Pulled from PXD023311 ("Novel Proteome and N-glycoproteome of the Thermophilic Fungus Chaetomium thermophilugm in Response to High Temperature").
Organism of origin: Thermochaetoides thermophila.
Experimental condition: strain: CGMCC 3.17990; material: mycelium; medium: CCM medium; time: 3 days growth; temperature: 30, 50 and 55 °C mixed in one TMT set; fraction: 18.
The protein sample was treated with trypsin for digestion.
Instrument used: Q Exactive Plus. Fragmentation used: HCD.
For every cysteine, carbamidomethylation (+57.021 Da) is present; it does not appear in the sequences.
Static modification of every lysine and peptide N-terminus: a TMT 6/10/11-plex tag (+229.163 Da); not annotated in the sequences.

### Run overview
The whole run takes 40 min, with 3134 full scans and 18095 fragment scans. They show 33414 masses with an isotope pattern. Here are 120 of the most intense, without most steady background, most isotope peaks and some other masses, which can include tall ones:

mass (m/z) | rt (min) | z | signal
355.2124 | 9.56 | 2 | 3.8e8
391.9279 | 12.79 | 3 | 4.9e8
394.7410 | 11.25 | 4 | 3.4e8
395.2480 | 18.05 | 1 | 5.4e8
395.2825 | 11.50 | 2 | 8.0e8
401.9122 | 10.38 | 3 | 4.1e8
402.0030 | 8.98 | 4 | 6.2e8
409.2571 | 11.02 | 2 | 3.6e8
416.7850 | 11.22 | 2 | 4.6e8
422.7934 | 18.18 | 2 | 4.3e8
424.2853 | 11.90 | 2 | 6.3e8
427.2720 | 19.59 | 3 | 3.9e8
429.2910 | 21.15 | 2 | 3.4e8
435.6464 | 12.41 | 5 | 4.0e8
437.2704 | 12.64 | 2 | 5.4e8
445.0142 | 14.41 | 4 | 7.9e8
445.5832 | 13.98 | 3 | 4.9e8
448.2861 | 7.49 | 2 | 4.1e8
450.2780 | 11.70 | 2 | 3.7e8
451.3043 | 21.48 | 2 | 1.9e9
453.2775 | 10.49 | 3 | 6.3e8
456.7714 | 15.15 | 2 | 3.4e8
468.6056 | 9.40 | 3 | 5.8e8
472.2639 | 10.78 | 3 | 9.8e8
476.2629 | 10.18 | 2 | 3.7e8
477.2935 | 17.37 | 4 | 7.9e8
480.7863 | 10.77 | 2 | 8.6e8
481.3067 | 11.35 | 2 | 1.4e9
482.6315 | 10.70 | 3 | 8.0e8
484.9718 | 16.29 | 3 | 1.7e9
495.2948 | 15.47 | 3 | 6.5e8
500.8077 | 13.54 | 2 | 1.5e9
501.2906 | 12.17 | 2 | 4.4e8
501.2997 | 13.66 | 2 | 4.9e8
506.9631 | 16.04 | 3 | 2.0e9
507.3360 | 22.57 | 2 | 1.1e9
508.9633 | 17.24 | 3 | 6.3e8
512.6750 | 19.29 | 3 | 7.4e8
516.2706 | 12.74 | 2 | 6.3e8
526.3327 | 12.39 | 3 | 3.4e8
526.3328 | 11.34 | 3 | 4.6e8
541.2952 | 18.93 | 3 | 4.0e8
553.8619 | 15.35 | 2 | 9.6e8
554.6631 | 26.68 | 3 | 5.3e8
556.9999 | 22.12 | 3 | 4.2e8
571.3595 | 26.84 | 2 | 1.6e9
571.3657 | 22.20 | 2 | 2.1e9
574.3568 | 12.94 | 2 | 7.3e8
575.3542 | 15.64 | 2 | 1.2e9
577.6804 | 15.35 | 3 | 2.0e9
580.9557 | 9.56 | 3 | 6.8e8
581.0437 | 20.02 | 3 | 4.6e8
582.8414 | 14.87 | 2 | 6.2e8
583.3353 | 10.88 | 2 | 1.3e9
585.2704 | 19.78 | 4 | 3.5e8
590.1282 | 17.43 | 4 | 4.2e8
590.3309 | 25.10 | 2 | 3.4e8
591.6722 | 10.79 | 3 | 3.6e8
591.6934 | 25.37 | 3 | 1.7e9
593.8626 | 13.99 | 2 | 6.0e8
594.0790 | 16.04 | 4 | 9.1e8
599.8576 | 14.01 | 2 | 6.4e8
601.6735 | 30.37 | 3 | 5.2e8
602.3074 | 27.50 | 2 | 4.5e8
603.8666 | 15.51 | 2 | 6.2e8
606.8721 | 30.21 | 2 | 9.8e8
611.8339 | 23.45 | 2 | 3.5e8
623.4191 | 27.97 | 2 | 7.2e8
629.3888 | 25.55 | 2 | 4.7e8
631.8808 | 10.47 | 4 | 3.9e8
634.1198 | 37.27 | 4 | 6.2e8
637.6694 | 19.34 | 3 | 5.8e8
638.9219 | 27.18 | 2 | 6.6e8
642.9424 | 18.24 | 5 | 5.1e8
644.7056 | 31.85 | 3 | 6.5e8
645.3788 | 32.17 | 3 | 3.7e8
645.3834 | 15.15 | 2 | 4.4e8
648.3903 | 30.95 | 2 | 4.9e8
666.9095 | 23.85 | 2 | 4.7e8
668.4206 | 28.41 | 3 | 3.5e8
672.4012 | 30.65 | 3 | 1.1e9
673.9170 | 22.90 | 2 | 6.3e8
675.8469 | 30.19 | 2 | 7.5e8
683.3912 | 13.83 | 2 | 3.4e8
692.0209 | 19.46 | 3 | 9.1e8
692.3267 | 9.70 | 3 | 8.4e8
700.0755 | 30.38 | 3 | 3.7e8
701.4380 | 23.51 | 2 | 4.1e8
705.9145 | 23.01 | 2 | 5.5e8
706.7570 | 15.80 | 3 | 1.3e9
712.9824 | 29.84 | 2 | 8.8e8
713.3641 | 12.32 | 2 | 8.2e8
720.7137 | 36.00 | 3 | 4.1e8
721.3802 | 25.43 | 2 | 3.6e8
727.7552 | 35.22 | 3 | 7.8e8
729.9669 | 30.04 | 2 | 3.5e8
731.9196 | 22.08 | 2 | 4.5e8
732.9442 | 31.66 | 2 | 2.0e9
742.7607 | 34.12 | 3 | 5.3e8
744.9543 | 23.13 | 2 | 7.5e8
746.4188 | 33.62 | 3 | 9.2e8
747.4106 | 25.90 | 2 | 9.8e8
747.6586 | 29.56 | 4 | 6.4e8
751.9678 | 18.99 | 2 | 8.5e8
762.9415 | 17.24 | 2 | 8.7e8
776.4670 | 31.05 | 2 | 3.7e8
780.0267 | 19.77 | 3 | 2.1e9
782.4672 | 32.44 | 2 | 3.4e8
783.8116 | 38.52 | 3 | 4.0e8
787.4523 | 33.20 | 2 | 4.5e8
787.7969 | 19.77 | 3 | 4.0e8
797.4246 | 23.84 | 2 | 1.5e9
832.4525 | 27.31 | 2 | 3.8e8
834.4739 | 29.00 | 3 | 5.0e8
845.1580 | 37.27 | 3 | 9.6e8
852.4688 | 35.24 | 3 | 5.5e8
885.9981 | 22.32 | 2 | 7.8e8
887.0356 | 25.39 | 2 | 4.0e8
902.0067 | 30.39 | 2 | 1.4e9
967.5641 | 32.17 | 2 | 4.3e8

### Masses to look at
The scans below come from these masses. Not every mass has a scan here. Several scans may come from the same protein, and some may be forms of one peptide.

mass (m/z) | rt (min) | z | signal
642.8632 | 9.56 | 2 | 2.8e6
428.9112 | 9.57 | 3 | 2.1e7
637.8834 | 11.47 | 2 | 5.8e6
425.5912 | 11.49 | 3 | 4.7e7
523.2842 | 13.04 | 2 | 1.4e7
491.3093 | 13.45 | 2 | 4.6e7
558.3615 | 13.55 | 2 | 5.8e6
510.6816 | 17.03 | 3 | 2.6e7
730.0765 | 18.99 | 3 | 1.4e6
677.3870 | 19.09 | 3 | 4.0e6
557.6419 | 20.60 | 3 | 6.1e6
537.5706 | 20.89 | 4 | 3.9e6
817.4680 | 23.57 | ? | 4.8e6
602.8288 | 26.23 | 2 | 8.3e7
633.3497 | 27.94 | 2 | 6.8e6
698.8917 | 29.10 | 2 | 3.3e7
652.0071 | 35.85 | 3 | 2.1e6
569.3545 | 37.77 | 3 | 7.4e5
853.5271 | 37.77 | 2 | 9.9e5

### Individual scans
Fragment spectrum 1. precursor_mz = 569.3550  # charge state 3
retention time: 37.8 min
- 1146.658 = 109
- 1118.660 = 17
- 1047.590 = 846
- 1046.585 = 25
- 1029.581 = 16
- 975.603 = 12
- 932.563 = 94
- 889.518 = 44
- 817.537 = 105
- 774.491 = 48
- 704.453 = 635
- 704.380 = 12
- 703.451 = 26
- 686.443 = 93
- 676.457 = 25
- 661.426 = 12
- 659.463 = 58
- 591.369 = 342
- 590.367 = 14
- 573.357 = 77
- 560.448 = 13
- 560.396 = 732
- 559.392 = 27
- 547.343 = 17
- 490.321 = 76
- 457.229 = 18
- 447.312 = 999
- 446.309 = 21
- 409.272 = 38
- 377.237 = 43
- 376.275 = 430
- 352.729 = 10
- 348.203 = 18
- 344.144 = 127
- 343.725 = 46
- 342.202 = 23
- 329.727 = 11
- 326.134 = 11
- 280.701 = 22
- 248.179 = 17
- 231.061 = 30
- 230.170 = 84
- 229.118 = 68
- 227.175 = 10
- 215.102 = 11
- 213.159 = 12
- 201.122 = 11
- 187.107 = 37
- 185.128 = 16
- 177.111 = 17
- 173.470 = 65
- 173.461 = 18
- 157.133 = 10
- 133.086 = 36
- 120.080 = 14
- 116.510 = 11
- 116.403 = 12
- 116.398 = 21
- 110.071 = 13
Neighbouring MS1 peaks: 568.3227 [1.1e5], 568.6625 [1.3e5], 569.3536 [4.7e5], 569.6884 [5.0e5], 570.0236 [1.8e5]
Annotated peaks: Imm-F (120.080); internal LA-CO (157.133); internal LA (185.128); internal DV-CO (187.107); internal LN(deam)-CO (201.122); internal VL (213.159); internal DV (215.102); internal IL (227.175); internal LN(deam) (229.118); cleaved tag (230.170); internal N(deam)D (231.061); y3^2 (280.701); internal ILN(deam) (342.202); internal LN(deam)D (344.144); y1 (376.275); b1 (377.237); y2 (447.312); internal ILN(deam)D (457.229); b2 (490.321); y3 (560.396); b3-H2O (573.357); b3 (591.369); y4 (659.463); a4 (676.457); b4-H2O (686.443); b4 (704.453); y5 (774.491); b5 (817.537); y6 (889.518); b6 (932.563); b7-H2O (1029.581); b7 (1047.590); a8 (1118.660); b8 (1146.658)
Best hit: FLTILN(deam)DVLAK
Estimated confidence: 99%
From: Uncharacterized protein (CTHT_0051150, G0SDB2, Chaetomium thermophilum)

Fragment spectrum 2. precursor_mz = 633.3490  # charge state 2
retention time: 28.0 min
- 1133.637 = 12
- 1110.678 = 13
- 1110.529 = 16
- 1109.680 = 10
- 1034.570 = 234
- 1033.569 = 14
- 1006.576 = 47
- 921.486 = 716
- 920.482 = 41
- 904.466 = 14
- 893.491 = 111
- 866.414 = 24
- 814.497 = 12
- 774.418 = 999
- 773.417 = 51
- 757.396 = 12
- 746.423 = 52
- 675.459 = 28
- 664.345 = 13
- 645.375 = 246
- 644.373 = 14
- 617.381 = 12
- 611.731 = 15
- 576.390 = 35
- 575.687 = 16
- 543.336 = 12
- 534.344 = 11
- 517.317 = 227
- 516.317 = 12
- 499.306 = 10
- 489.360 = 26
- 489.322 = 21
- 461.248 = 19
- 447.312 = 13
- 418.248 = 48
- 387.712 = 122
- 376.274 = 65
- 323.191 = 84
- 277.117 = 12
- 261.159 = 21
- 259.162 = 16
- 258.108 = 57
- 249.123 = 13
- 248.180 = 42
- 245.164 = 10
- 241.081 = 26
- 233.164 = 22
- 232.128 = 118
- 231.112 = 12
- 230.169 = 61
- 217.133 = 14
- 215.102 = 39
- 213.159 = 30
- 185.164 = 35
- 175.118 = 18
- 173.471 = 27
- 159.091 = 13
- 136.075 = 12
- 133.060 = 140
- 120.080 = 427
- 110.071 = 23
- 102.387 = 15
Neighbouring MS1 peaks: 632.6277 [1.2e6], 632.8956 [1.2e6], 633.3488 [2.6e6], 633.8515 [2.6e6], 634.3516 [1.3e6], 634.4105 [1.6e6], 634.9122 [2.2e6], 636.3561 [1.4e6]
Annotated peaks: Imm-F (120.080); y1 (133.060); internal LV-CO (185.164); internal LV (213.159); y2-NH3 (215.102); cleaved tag (230.169); y2 (232.128); internal FL-CO (233.164); internal EF-CO (249.123); internal QE (258.108); internal FL (261.159); internal EF (277.117); b2 (418.248); a3 (489.322); b3-H2O (499.306); b3 (517.317); a4 (617.381); b4 (645.375); a5 (746.423); b5-NH3 (757.396); b5 (774.418); a6 (893.491); b6-NH3 (904.466); b6 (921.486); a7 (1006.576); b7 (1034.570); b8 (1133.637)
Best hit: STVQEFLVN
Estimated confidence: 99%
From: Cytochrome b-c1 complex subunit Rieske, mitochondrial (CTHT_0036520, G0S7E0, Chaetomium thermophilum)

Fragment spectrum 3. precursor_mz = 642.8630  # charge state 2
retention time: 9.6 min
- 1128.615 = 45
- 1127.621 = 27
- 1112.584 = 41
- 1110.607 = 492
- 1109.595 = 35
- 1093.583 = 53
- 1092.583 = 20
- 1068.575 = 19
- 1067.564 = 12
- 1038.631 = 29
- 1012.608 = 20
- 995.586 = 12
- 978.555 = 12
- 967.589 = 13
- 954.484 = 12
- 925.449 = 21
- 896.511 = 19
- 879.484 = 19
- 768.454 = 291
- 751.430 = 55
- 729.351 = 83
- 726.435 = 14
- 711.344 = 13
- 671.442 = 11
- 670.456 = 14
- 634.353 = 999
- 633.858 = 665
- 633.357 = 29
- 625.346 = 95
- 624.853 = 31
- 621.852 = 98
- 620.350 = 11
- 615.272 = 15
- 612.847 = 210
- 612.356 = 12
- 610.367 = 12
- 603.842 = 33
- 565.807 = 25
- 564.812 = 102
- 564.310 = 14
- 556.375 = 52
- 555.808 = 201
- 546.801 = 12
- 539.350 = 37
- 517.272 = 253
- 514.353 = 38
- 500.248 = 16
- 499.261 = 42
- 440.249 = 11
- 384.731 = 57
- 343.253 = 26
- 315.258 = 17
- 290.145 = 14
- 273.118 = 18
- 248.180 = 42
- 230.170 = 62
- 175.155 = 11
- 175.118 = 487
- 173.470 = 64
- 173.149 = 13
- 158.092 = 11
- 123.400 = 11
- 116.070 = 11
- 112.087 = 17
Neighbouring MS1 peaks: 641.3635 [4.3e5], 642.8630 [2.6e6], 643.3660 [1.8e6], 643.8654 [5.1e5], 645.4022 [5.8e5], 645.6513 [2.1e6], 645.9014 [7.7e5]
Annotated peaks: Imm-R-NH3 (112.087); y1-NH3 (158.092); y1 (175.118); cleaved tag (230.170); y2-NH3 (273.118); y2 (290.145); a1 (315.258); b1 (343.253); b5^2 (384.731); b6-NH3^2 (440.249); y4-H2O (499.261); y4-NH3 (500.248); y4 (517.272); b3-NH3 (539.350); b8-H2O^2 (546.801); b8^2 (555.808); b3 (556.375); y5-NH3 (615.272); parent-H2O^2 (633.858); parent-NH3^2 (634.353); y6-H2O (711.344); y6 (729.351); b5-NH3 (751.430); b5 (768.454); b6-NH3 (879.484); b6 (896.511); y8-NH3 (925.449); a7 (967.589); b7-NH3 (978.555); b7 (995.586); b8-NH3 (1093.583); b8 (1110.607)
Best hit: LGRPDQVDR
Estimated confidence: 99%
From: Amine oxidase domain-containing protein (CTHT_0057670, G0SCL6, Chaetomium thermophilum)

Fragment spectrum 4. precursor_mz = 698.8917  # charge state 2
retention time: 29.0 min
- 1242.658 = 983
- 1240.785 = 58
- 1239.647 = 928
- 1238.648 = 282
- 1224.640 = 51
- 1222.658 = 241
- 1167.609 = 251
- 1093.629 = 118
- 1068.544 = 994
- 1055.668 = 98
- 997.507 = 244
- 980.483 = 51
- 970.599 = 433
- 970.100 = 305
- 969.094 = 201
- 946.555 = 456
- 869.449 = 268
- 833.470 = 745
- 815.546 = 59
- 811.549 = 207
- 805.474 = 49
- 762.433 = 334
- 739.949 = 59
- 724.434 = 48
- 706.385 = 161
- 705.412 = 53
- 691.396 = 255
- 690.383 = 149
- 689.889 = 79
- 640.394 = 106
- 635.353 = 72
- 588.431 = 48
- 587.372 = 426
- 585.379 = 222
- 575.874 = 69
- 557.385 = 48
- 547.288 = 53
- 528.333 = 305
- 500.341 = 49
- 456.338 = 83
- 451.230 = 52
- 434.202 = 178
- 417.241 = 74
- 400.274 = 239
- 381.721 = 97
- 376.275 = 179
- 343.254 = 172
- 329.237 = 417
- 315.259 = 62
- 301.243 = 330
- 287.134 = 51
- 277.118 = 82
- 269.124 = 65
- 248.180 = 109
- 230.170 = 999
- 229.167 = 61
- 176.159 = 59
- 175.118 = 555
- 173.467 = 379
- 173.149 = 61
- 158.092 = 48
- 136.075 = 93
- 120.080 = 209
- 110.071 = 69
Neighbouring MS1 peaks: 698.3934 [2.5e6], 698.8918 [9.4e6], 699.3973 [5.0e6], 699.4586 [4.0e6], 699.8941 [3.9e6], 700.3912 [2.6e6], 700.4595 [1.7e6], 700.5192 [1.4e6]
Annotated peaks: Imm-F (120.080); Imm-Y (136.075); y1-NH3 (158.092); y1 (175.118); cleaved tag (230.170); internal FE (277.118); y2-NH3 (287.134); a1 (301.243); b1 (329.237); b2 (400.274); y3-NH3 (434.202); y3 (451.230); a3 (500.341); b3 (528.333); y4-NH3 (547.288); y5 (635.353); parent-H2O^2 (689.889); parent-NH3^2 (690.383); b4 (691.396); y6 (706.385); b5 (762.433); a6 (805.474); b6 (833.470); y7 (869.449); b7 (946.555); y8-NH3 (980.483); y8 (997.507); y9 (1068.544); b8 (1093.629); b9 (1222.658)
Best hit: VAQYAALFER
Estimated confidence: 99%
From: Putative calcium ion binding protein (CTHT_0015240, G0S1Y0, Chaetomium thermophilum)

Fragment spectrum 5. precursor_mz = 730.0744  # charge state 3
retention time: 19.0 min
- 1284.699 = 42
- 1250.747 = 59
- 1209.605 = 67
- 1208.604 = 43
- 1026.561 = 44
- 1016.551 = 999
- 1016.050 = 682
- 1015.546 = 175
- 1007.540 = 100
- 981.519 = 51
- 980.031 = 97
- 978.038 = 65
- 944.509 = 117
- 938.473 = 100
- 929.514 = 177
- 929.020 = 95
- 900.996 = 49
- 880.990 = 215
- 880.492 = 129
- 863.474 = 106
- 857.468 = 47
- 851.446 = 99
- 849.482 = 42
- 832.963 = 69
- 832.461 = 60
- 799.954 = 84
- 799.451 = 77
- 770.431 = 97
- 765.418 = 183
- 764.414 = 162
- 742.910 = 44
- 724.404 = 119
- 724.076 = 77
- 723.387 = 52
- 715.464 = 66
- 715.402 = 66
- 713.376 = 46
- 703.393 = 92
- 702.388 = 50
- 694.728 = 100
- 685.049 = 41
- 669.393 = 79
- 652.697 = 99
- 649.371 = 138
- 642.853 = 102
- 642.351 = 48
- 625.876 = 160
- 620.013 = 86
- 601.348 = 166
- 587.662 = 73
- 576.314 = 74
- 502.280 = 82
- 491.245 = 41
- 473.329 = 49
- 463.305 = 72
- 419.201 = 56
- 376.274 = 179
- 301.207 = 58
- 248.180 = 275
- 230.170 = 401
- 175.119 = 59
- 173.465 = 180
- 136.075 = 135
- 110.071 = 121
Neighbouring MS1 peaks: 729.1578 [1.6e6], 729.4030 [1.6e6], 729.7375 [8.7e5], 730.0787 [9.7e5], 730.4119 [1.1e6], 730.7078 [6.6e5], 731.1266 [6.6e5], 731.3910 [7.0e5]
Annotated peaks: cleaved tag (230.170); b1 (301.207); y1 (376.274); y2 (463.305); b4 (576.314); y7^2 (625.876); y4 (649.371); y8^2 (669.393); b5 (723.387); parent-H2O^3 (724.076); parent-NH3^3 (724.404); b10^2 (770.431); b6 (851.446); y11^2 (857.468); y12^2 (900.996); b7 (938.473); y13^2 (944.509); y7 (1250.747)
Best hit: ASSTFQSPFKGESK
Estimated confidence: 99%
From: Cytochrome b-c1 complex subunit Rieske, mitochondrial (CTHT_0036520, G0S7E0, Chaetomium thermophilum)

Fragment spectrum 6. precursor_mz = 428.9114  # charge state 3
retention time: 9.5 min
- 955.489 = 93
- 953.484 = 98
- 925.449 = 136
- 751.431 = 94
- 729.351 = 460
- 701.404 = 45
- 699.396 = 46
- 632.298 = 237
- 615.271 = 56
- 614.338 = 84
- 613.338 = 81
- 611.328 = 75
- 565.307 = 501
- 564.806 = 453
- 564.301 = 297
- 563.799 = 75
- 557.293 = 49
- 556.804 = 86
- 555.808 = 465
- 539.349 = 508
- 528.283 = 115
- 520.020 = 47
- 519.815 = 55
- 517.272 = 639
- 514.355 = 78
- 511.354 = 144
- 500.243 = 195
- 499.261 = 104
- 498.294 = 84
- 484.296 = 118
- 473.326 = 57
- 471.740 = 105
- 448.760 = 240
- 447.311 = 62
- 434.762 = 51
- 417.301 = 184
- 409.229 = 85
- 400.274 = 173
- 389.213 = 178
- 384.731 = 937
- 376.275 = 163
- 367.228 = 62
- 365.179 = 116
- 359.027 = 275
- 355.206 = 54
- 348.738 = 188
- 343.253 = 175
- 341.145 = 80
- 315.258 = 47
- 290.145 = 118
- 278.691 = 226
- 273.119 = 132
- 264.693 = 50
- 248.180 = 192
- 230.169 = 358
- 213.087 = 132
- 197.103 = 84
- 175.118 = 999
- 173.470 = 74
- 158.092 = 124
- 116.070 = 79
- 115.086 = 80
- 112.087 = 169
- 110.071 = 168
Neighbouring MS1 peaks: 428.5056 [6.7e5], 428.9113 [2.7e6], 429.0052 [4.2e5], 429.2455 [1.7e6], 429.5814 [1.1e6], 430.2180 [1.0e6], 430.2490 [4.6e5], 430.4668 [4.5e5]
Same neutral mass as scan 3, at another charge and at about the same time. Recurring here: that scan's b1, b5^2, b8^2, y1, y2, y4 and y6.
Annotated peaks: Imm-R-NH3 (112.087); y1-NH3 (158.092); y1 (175.118); internal PD (213.087); cleaved tag (230.169); y2-NH3 (273.119); b3^2 (278.691); y2 (290.145); a1 (315.258); internal PDQ (341.145); b1 (343.253); y6^2 (365.179); b5^2 (384.731); y3 (389.213); b2 (400.274); b6^2 (448.760); y8^2 (471.740); b7^2 (498.294); y4-H2O (499.261); y4-NH3 (500.243); y4 (517.272); b3-NH3 (539.349); b8^2 (555.808); y5-NH3 (615.271); y5 (632.298); y6 (729.351); b5-NH3 (751.431); y8-NH3 (925.449)
Best hit: LGRPDQVDR
Estimated confidence: 99%
From: Amine oxidase domain-containing protein (CTHT_0057670, G0SCL6, Chaetomium thermophilum)

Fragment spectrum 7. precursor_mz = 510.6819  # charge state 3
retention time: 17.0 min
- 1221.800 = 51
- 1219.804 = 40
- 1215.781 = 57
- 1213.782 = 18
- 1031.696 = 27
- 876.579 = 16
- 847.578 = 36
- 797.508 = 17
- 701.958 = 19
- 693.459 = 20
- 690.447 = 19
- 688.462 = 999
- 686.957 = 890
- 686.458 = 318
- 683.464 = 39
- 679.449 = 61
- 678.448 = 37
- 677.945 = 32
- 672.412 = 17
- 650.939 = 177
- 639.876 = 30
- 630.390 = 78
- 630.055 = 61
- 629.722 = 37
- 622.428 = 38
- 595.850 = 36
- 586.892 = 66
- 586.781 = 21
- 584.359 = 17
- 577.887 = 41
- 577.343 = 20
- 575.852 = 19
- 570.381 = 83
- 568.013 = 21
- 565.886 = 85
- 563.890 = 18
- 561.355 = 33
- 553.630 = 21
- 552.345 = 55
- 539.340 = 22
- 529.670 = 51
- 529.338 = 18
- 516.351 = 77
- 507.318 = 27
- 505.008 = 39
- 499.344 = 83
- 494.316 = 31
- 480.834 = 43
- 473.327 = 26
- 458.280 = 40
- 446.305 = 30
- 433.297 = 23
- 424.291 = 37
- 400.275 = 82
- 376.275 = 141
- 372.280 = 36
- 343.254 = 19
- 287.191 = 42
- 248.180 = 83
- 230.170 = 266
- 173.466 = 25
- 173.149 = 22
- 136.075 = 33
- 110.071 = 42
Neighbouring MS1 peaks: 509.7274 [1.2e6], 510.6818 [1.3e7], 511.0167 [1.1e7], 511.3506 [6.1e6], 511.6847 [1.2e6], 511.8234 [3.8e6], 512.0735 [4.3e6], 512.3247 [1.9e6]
Annotated peaks: cleaved tag (230.170); b1 (287.191); a2 (372.280); y1 (376.275); b2 (400.275); y3^2 (424.291); y4^2 (480.834); b3 (499.344); parent-NH3^3 (505.008); y5^2 (516.351); y6^2 (565.886); b4 (570.381); b7^2 (577.887); y7^2 (622.428); b5 (683.464); b6 (797.508); y3 (847.578); y5 (1031.696)
Best hit: GLVAINKK
Estimated confidence: 99%
From: Putative calcium ion binding protein (CTHT_0015240, G0S1Y0, Chaetomium thermophilum)

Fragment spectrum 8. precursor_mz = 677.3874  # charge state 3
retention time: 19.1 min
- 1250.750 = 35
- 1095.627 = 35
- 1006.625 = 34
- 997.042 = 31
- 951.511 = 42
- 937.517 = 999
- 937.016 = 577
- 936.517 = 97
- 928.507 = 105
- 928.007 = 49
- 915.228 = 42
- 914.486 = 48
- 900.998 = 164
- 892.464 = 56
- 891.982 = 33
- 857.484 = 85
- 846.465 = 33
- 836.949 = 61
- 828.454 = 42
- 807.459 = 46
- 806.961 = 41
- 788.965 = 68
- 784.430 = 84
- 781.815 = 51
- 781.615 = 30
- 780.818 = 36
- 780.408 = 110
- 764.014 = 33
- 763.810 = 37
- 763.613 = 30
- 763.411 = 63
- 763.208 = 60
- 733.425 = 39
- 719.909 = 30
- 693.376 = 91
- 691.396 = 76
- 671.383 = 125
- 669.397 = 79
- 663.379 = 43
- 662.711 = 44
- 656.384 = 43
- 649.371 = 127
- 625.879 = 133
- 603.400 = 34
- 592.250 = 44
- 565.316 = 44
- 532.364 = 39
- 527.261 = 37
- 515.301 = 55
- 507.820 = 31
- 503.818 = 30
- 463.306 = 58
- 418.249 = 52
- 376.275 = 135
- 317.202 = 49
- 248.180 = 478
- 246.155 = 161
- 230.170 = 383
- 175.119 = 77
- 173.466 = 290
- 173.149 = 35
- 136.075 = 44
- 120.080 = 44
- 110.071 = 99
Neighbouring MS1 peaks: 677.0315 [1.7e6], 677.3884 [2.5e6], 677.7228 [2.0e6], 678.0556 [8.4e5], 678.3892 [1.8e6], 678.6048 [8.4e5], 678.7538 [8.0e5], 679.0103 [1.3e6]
Against scan 5, this peptide measures about 158.06 Da lighter. Recurring here: that scan's y1, y2, y4, y7, y7^2, y8^2 and y11^2. Shifted by that mass, divided by the ion's charge: scan 5's b4 to 418.249 (b2 here), b5 to 565.316 (b3 here), b6 to 693.376 (b4 here), b7 to 780.408 (b5 here), b10^2 to 691.396 (b8^2 here).
Annotated peaks: Imm-F (120.080); cleaved tag (230.170); b1 (317.202); y1 (376.275); b2 (418.249); y2 (463.306); y5^2 (503.818); b3 (565.316); y7^2 (625.879); y4 (649.371); y8^2 (669.397); parent-H2O^3 (671.383); b8^2 (691.396); b4 (693.376); b9^2 (719.909); y9^2 (733.425); b5 (780.408); b10^2 (784.430); y10^2 (806.961); y10^2+i (807.459); y11^2 (857.484); y5 (1006.625); y7 (1250.750)
Best hit: STFQSPFKGESK
Estimated confidence: 99%
From: Cytochrome b-c1 complex subunit Rieske, mitochondrial (CTHT_0036520, G0S7E0, Chaetomium thermophilum)

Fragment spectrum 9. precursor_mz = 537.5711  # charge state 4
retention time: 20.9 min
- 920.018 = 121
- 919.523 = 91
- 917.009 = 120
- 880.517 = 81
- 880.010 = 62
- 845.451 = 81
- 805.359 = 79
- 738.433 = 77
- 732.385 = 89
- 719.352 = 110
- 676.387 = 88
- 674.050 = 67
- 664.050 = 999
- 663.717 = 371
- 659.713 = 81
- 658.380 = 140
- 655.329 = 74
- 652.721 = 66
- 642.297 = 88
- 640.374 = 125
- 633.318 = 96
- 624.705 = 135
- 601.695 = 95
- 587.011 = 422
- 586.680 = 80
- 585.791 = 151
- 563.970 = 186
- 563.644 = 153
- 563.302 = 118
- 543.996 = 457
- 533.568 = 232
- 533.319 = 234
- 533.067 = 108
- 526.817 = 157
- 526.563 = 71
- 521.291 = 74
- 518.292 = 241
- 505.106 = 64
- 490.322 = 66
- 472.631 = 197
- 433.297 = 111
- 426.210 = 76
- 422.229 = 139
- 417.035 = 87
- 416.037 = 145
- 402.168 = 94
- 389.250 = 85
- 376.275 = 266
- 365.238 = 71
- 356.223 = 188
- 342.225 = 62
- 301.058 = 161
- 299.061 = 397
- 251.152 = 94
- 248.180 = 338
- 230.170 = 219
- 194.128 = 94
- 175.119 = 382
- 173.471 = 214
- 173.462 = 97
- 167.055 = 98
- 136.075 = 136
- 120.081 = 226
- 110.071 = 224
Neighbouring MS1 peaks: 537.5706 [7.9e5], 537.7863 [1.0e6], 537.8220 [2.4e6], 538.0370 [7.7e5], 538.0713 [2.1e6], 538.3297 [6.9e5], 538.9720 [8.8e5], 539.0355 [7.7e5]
Annotated peaks: y1 (175.119); cleaved tag (230.170); y3 (389.250); b6^3 (472.631); y4 (518.292); parent-H2O^4 (533.067); parent-NH3^4 (533.319); parent-NH3^4+i (533.568); b8^3 (543.996); b9^3 (587.011); y11^3 (601.695); b10^3 (624.705); y5 (633.318); y6 (732.385); b9^2 (880.010); b9^2+i (880.517)
Best hit: DKLKNEVDELTR
Estimated confidence: 99%
From: Putative calcium ion binding protein (CTHT_0015240, G0S1Y0, Chaetomium thermophilum)

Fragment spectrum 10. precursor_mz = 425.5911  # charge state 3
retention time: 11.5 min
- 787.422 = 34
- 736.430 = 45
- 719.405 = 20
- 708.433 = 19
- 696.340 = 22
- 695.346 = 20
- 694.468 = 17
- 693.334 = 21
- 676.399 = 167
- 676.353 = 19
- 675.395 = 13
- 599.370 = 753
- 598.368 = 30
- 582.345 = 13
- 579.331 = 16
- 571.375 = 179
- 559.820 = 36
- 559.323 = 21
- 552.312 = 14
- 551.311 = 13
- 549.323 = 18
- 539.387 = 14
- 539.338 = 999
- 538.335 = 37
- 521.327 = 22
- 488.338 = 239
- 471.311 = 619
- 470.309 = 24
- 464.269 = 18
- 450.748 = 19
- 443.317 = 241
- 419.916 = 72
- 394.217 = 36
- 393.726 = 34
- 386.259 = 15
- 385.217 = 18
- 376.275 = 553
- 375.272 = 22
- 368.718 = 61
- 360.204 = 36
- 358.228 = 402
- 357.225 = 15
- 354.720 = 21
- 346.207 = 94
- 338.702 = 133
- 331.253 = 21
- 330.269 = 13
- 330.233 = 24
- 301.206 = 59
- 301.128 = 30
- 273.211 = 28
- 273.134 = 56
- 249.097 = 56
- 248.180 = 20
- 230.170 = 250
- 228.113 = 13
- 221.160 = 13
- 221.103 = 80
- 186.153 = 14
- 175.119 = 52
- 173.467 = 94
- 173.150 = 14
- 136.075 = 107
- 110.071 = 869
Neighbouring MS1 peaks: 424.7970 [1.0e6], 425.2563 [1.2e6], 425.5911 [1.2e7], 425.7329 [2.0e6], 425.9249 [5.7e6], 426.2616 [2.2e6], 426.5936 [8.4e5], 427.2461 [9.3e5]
Annotated peaks: Imm-H (110.071); Imm-Y (136.075); cleaved tag (230.170); internal HY-CO (273.134); a1 (273.211); internal HY (301.128); b1 (301.206); a2 (330.233); y3^2 (338.702); b2 (358.228); b5-NH3^2 (360.204); b5^2 (368.718); y1 (376.275); y4-NH3^2 (394.217); parent-NH3^3 (419.916); a3 (443.317); b3 (471.311); y2-H2O (521.327); y2 (539.338); a4 (571.375); b4-NH3 (582.345); b4 (599.370); y3 (676.399); a5 (708.433); b5-NH3 (719.405); b5 (736.430); y4-NH3 (787.422)
Best hit: AGLQHYK
Estimated confidence: 99%
From: NADH-ubiquinone oxidoreductase B15 subunit (CTHT_0024350, G0S5C8, Chaetomium thermophilum)

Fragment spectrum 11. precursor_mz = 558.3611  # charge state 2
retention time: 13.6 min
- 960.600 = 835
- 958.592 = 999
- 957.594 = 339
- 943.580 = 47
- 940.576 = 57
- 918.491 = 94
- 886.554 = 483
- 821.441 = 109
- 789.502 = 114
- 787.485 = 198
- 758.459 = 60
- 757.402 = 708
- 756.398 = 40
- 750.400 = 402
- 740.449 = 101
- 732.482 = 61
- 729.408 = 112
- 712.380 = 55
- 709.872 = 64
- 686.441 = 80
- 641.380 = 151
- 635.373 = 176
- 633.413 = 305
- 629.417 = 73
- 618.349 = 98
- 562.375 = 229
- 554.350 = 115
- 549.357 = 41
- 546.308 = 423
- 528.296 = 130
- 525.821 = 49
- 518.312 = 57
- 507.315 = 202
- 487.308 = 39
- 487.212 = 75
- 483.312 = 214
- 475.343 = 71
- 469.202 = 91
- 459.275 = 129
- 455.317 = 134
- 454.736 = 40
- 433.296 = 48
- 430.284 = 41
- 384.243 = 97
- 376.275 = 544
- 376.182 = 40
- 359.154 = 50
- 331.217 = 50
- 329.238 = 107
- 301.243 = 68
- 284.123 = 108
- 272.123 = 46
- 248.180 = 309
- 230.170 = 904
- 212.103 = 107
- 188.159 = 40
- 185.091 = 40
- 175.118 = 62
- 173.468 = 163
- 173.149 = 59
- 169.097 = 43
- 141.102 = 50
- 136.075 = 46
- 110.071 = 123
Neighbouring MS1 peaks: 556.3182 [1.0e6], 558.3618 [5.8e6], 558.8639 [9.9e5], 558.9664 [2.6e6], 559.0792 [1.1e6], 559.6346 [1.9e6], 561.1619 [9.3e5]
Annotated peaks: cleaved tag (230.170); a1 (301.243); b1 (329.238); y1 (376.275); b2 (430.284); y2 (433.296); b3 (487.308); parent-H2O^2 (549.357); y4 (629.417); y5 (686.441); b6 (740.449); y6 (787.485)
Best hit: VTGPVGK
Estimated confidence: 90%
From: Phospholipase D1 (CTHT_0046000, G0S9I4, Chaetomium thermophilum)

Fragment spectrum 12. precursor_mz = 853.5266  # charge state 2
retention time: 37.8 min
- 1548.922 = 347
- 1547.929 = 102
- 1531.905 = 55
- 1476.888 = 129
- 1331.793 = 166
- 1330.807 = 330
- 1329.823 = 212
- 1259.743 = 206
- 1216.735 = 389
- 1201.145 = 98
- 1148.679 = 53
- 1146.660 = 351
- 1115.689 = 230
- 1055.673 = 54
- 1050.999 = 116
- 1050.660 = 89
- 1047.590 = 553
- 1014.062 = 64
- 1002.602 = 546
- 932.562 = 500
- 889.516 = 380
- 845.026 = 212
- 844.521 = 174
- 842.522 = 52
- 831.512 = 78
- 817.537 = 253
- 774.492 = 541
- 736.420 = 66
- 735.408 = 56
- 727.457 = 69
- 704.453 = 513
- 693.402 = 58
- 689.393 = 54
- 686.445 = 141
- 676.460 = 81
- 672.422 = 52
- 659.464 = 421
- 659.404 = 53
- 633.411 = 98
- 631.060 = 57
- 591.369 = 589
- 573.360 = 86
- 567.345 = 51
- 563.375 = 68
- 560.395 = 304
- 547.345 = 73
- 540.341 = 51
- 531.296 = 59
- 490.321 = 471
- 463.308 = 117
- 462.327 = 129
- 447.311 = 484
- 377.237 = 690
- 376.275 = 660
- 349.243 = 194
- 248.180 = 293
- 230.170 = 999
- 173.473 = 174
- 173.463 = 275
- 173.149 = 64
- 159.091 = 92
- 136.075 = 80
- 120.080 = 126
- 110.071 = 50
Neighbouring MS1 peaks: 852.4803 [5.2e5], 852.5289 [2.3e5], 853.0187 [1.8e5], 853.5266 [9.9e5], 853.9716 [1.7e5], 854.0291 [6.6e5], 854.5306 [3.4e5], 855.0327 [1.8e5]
Same neutral mass as scan 1, in a different charge state and at about the same time. The peaks in common include scan 1's b7, b8, y1, y2, y3, y4, y5 and y6.
Annotated peaks: Imm-F (120.080); cleaved tag (230.170); a1 (349.243); y1 (376.275); b1 (377.237); y2 (447.311); a2 (462.327); b2 (490.321); y3 (560.395); a3 (563.375); b3-H2O (573.360); b3 (591.369); y4 (659.464); a4 (676.460); b4-H2O (686.445); b4 (704.453); y5 (774.492); b5 (817.537); parent-H2O^2 (844.521); parent-H2O^2+i (845.026); y6 (889.516); b6 (932.562); y7 (1002.602); b7 (1047.590); y8 (1115.689); b8 (1146.660); y9 (1216.735); b9 (1259.743); y10 (1329.823)
Best hit: FLTILN(deam)DVLAK
Estimated confidence: 99%
From: Uncharacterized protein (CTHT_0051150, G0SDB2, Chaetomium thermophilum)

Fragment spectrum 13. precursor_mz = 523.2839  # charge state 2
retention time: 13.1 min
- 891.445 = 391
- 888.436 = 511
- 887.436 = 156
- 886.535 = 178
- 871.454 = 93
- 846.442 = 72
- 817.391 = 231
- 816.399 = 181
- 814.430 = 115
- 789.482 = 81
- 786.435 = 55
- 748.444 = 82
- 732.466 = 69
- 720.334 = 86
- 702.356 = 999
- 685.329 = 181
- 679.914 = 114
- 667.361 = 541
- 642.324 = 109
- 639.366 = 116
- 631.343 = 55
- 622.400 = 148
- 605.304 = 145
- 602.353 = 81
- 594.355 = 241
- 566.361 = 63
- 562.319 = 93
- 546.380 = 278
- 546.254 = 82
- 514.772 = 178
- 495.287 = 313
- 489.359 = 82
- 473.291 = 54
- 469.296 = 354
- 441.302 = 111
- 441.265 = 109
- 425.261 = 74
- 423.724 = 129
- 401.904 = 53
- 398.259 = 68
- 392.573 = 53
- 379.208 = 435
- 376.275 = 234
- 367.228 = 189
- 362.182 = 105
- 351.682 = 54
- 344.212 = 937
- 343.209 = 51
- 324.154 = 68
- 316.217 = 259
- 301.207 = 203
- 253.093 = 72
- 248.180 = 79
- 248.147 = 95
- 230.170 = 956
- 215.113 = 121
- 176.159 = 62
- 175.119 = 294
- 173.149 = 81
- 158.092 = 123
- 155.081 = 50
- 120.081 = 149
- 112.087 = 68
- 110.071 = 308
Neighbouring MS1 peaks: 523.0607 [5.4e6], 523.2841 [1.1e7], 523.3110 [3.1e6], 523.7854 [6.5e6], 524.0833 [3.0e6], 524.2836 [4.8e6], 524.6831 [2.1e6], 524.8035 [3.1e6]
Annotated peaks: Imm-R-NH3 (112.087); Imm-F (120.081); y1-NH3 (158.092); y1 (175.119); y2-NH3 (215.113); cleaved tag (230.170); a1 (316.217); internal PPE (324.154); b1 (344.212); y6^2 (351.682); y3-NH3 (362.182); y3 (379.208); b2 (441.265); parent-NH3^2 (514.772); y5 (605.304); a4 (639.366); b4 (667.361); y6-NH3 (685.329); y6 (702.356); a5 (786.435); b5 (814.430); b6 (871.454)
Best hit: NPPEFGR
Estimated confidence: 98%
From: Uncharacterized protein (CTHT_0051150, G0SDB2, Chaetomium thermophilum)
Further peaks fit a co-eluting peptide: HQVHDKPGWGLK [z=4] - y1 (376.275); y2 (489.359); b2 (495.287); y3 (546.380); b3 (594.355); y5 (789.482); b5 (846.442); y6 (886.535)

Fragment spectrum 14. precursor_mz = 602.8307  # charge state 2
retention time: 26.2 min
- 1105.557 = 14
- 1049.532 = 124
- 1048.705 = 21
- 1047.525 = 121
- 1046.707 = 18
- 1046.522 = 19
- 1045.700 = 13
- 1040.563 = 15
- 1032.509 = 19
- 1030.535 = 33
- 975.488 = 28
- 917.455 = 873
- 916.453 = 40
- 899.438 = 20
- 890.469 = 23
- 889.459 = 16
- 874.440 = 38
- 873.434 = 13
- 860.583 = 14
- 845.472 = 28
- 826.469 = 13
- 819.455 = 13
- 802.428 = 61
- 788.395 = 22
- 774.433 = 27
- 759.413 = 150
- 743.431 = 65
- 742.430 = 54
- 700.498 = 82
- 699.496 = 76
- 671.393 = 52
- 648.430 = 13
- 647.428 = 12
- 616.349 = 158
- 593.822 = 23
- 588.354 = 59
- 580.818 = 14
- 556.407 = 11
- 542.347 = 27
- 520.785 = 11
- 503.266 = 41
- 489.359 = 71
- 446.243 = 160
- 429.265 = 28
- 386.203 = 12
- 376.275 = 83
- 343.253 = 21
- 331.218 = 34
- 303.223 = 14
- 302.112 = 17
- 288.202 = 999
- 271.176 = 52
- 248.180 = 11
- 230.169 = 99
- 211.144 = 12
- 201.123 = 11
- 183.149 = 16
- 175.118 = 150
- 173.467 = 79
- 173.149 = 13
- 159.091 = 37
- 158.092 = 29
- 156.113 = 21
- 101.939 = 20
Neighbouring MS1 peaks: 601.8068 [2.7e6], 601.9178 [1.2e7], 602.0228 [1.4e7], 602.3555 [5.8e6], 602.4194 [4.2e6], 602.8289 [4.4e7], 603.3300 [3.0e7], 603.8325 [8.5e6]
Annotated peaks: y1-NH3 (158.092); Imm-W (159.091); y1 (175.118); cleaved tag (230.169); y2-NH3 (271.176); y2 (288.202); internal WD (302.112); a1 (303.223); b1 (331.218); y3-NH3 (386.203); b2 (446.243); b3 (503.266); a4 (588.354); parent-H2O^2 (593.822); b4 (616.349); y6 (759.413); a5 (774.433); b5 (802.428); y7 (874.440); b6-H2O (899.438); b6 (917.455); b7 (1030.535)
Best hit: TDGLWDLR
Estimated confidence: 99%
From: NADH-ubiquinone oxidoreductase B15 subunit (CTHT_0024350, G0S5C8, Chaetomium thermophilum)
Further peaks fit a co-eluting peptide: AQLEAM(ox)VDPLIK [z=3] - y1 (376.275); b2 (429.265); y2 (489.359); b3 (542.347); b4 (671.393); y4 (699.496); b5 (742.430); b6 (889.459)

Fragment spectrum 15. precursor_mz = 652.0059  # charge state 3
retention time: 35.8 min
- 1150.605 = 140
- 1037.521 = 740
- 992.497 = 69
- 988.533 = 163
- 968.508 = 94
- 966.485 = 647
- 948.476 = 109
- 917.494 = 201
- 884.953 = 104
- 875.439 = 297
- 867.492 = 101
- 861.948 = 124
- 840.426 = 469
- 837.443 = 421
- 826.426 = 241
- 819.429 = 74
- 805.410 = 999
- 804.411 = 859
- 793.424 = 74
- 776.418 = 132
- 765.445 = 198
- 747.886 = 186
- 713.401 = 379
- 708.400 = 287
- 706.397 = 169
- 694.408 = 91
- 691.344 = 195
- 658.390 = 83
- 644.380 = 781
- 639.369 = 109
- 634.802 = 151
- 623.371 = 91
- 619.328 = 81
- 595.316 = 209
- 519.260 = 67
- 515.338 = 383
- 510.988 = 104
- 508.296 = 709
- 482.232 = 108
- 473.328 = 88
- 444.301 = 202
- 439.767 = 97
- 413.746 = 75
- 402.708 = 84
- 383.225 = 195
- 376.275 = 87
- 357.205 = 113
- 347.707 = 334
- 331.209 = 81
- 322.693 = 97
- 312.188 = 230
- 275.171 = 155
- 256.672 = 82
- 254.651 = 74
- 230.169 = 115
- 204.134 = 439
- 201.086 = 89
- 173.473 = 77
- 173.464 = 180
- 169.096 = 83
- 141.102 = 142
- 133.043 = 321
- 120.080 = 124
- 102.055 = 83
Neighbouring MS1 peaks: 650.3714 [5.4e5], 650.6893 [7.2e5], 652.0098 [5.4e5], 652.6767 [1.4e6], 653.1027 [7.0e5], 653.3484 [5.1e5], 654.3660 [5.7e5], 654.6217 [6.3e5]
Annotated peaks: none
Best hit: no peptide assigned

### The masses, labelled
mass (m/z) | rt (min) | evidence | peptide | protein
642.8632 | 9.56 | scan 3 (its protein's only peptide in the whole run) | LGRPDQVDR | Amine oxidase domain-containing protein (G0SCL6) (rests on one peptide)
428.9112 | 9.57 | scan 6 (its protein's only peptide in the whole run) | LGRPDQVDR | Amine oxidase domain-containing protein (G0SCL6) (rests on one peptide)
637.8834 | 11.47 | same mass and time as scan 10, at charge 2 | AGLQHYK | NADH-ubiquinone oxidoreductase B15 subunit (G0S5C8)
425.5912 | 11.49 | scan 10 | AGLQHYK | NADH-ubiquinone oxidoreductase B15 subunit (G0S5C8)
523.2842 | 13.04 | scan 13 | NPPEFGR | Uncharacterized protein (G0SDB2)
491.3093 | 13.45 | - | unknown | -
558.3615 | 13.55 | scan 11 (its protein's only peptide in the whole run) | VTGPVGK | Phospholipase D1 (G0S9I4) (rests on one peptide)
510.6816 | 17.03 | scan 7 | GLVAINKK | Putative calcium ion binding protein (G0S1Y0)
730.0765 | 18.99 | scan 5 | ASSTFQSPFKGESK | Cytochrome b-c1 complex subunit Rieske, mitochondrial (G0S7E0)
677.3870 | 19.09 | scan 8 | STFQSPFKGESK | Cytochrome b-c1 complex subunit Rieske, mitochondrial (G0S7E0)
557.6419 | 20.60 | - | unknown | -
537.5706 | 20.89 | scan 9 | DKLKNEVDELTR | Putative calcium ion binding protein (G0S1Y0)
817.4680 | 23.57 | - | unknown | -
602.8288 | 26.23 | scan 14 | TDGLWDLR | NADH-ubiquinone oxidoreductase B15 subunit (G0S5C8)
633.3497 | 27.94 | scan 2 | STVQEFLVN | Cytochrome b-c1 complex subunit Rieske, mitochondrial (G0S7E0)
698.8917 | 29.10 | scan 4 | VAQYAALFER | Putative calcium ion binding protein (G0S1Y0)
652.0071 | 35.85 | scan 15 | unknown | -
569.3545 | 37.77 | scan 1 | FLTILN(deam)DVLAK | Uncharacterized protein (G0SDB2)
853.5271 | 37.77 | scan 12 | FLTILN(deam)DVLAK | Uncharacterized protein (G0SDB2)

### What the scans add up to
- Scans 1, 12 and 13: 2 peptides of Uncharacterized protein (CTHT_0051150, G0SDB2, Chaetomium thermophilum). These scans cover residues 80-90 and 152-158 of its 195 residues.
- Scans 2, 5 and 8: 3 peptides of Cytochrome b-c1 complex subunit Rieske, mitochondrial (CTHT_0036520, G0S7E0, Chaetomium thermophilum). These scans cover residues 38-51 and 91-99 of its 235 residues.
- Scans 4, 7 and 9: 3 peptides of Putative calcium ion binding protein (CTHT_0015240, G0S1Y0, Chaetomium thermophilum). These scans cover residues 143-152, 661-668 and 678-689 of its 1274 residues.
- Scans 10 and 14: 2 peptides of NADH-ubiquinone oxidoreductase B15 subunit (CTHT_0024350, G0S5C8, Chaetomium thermophilum). These scans cover residues 2-8 and 57-64 of its 75 residues.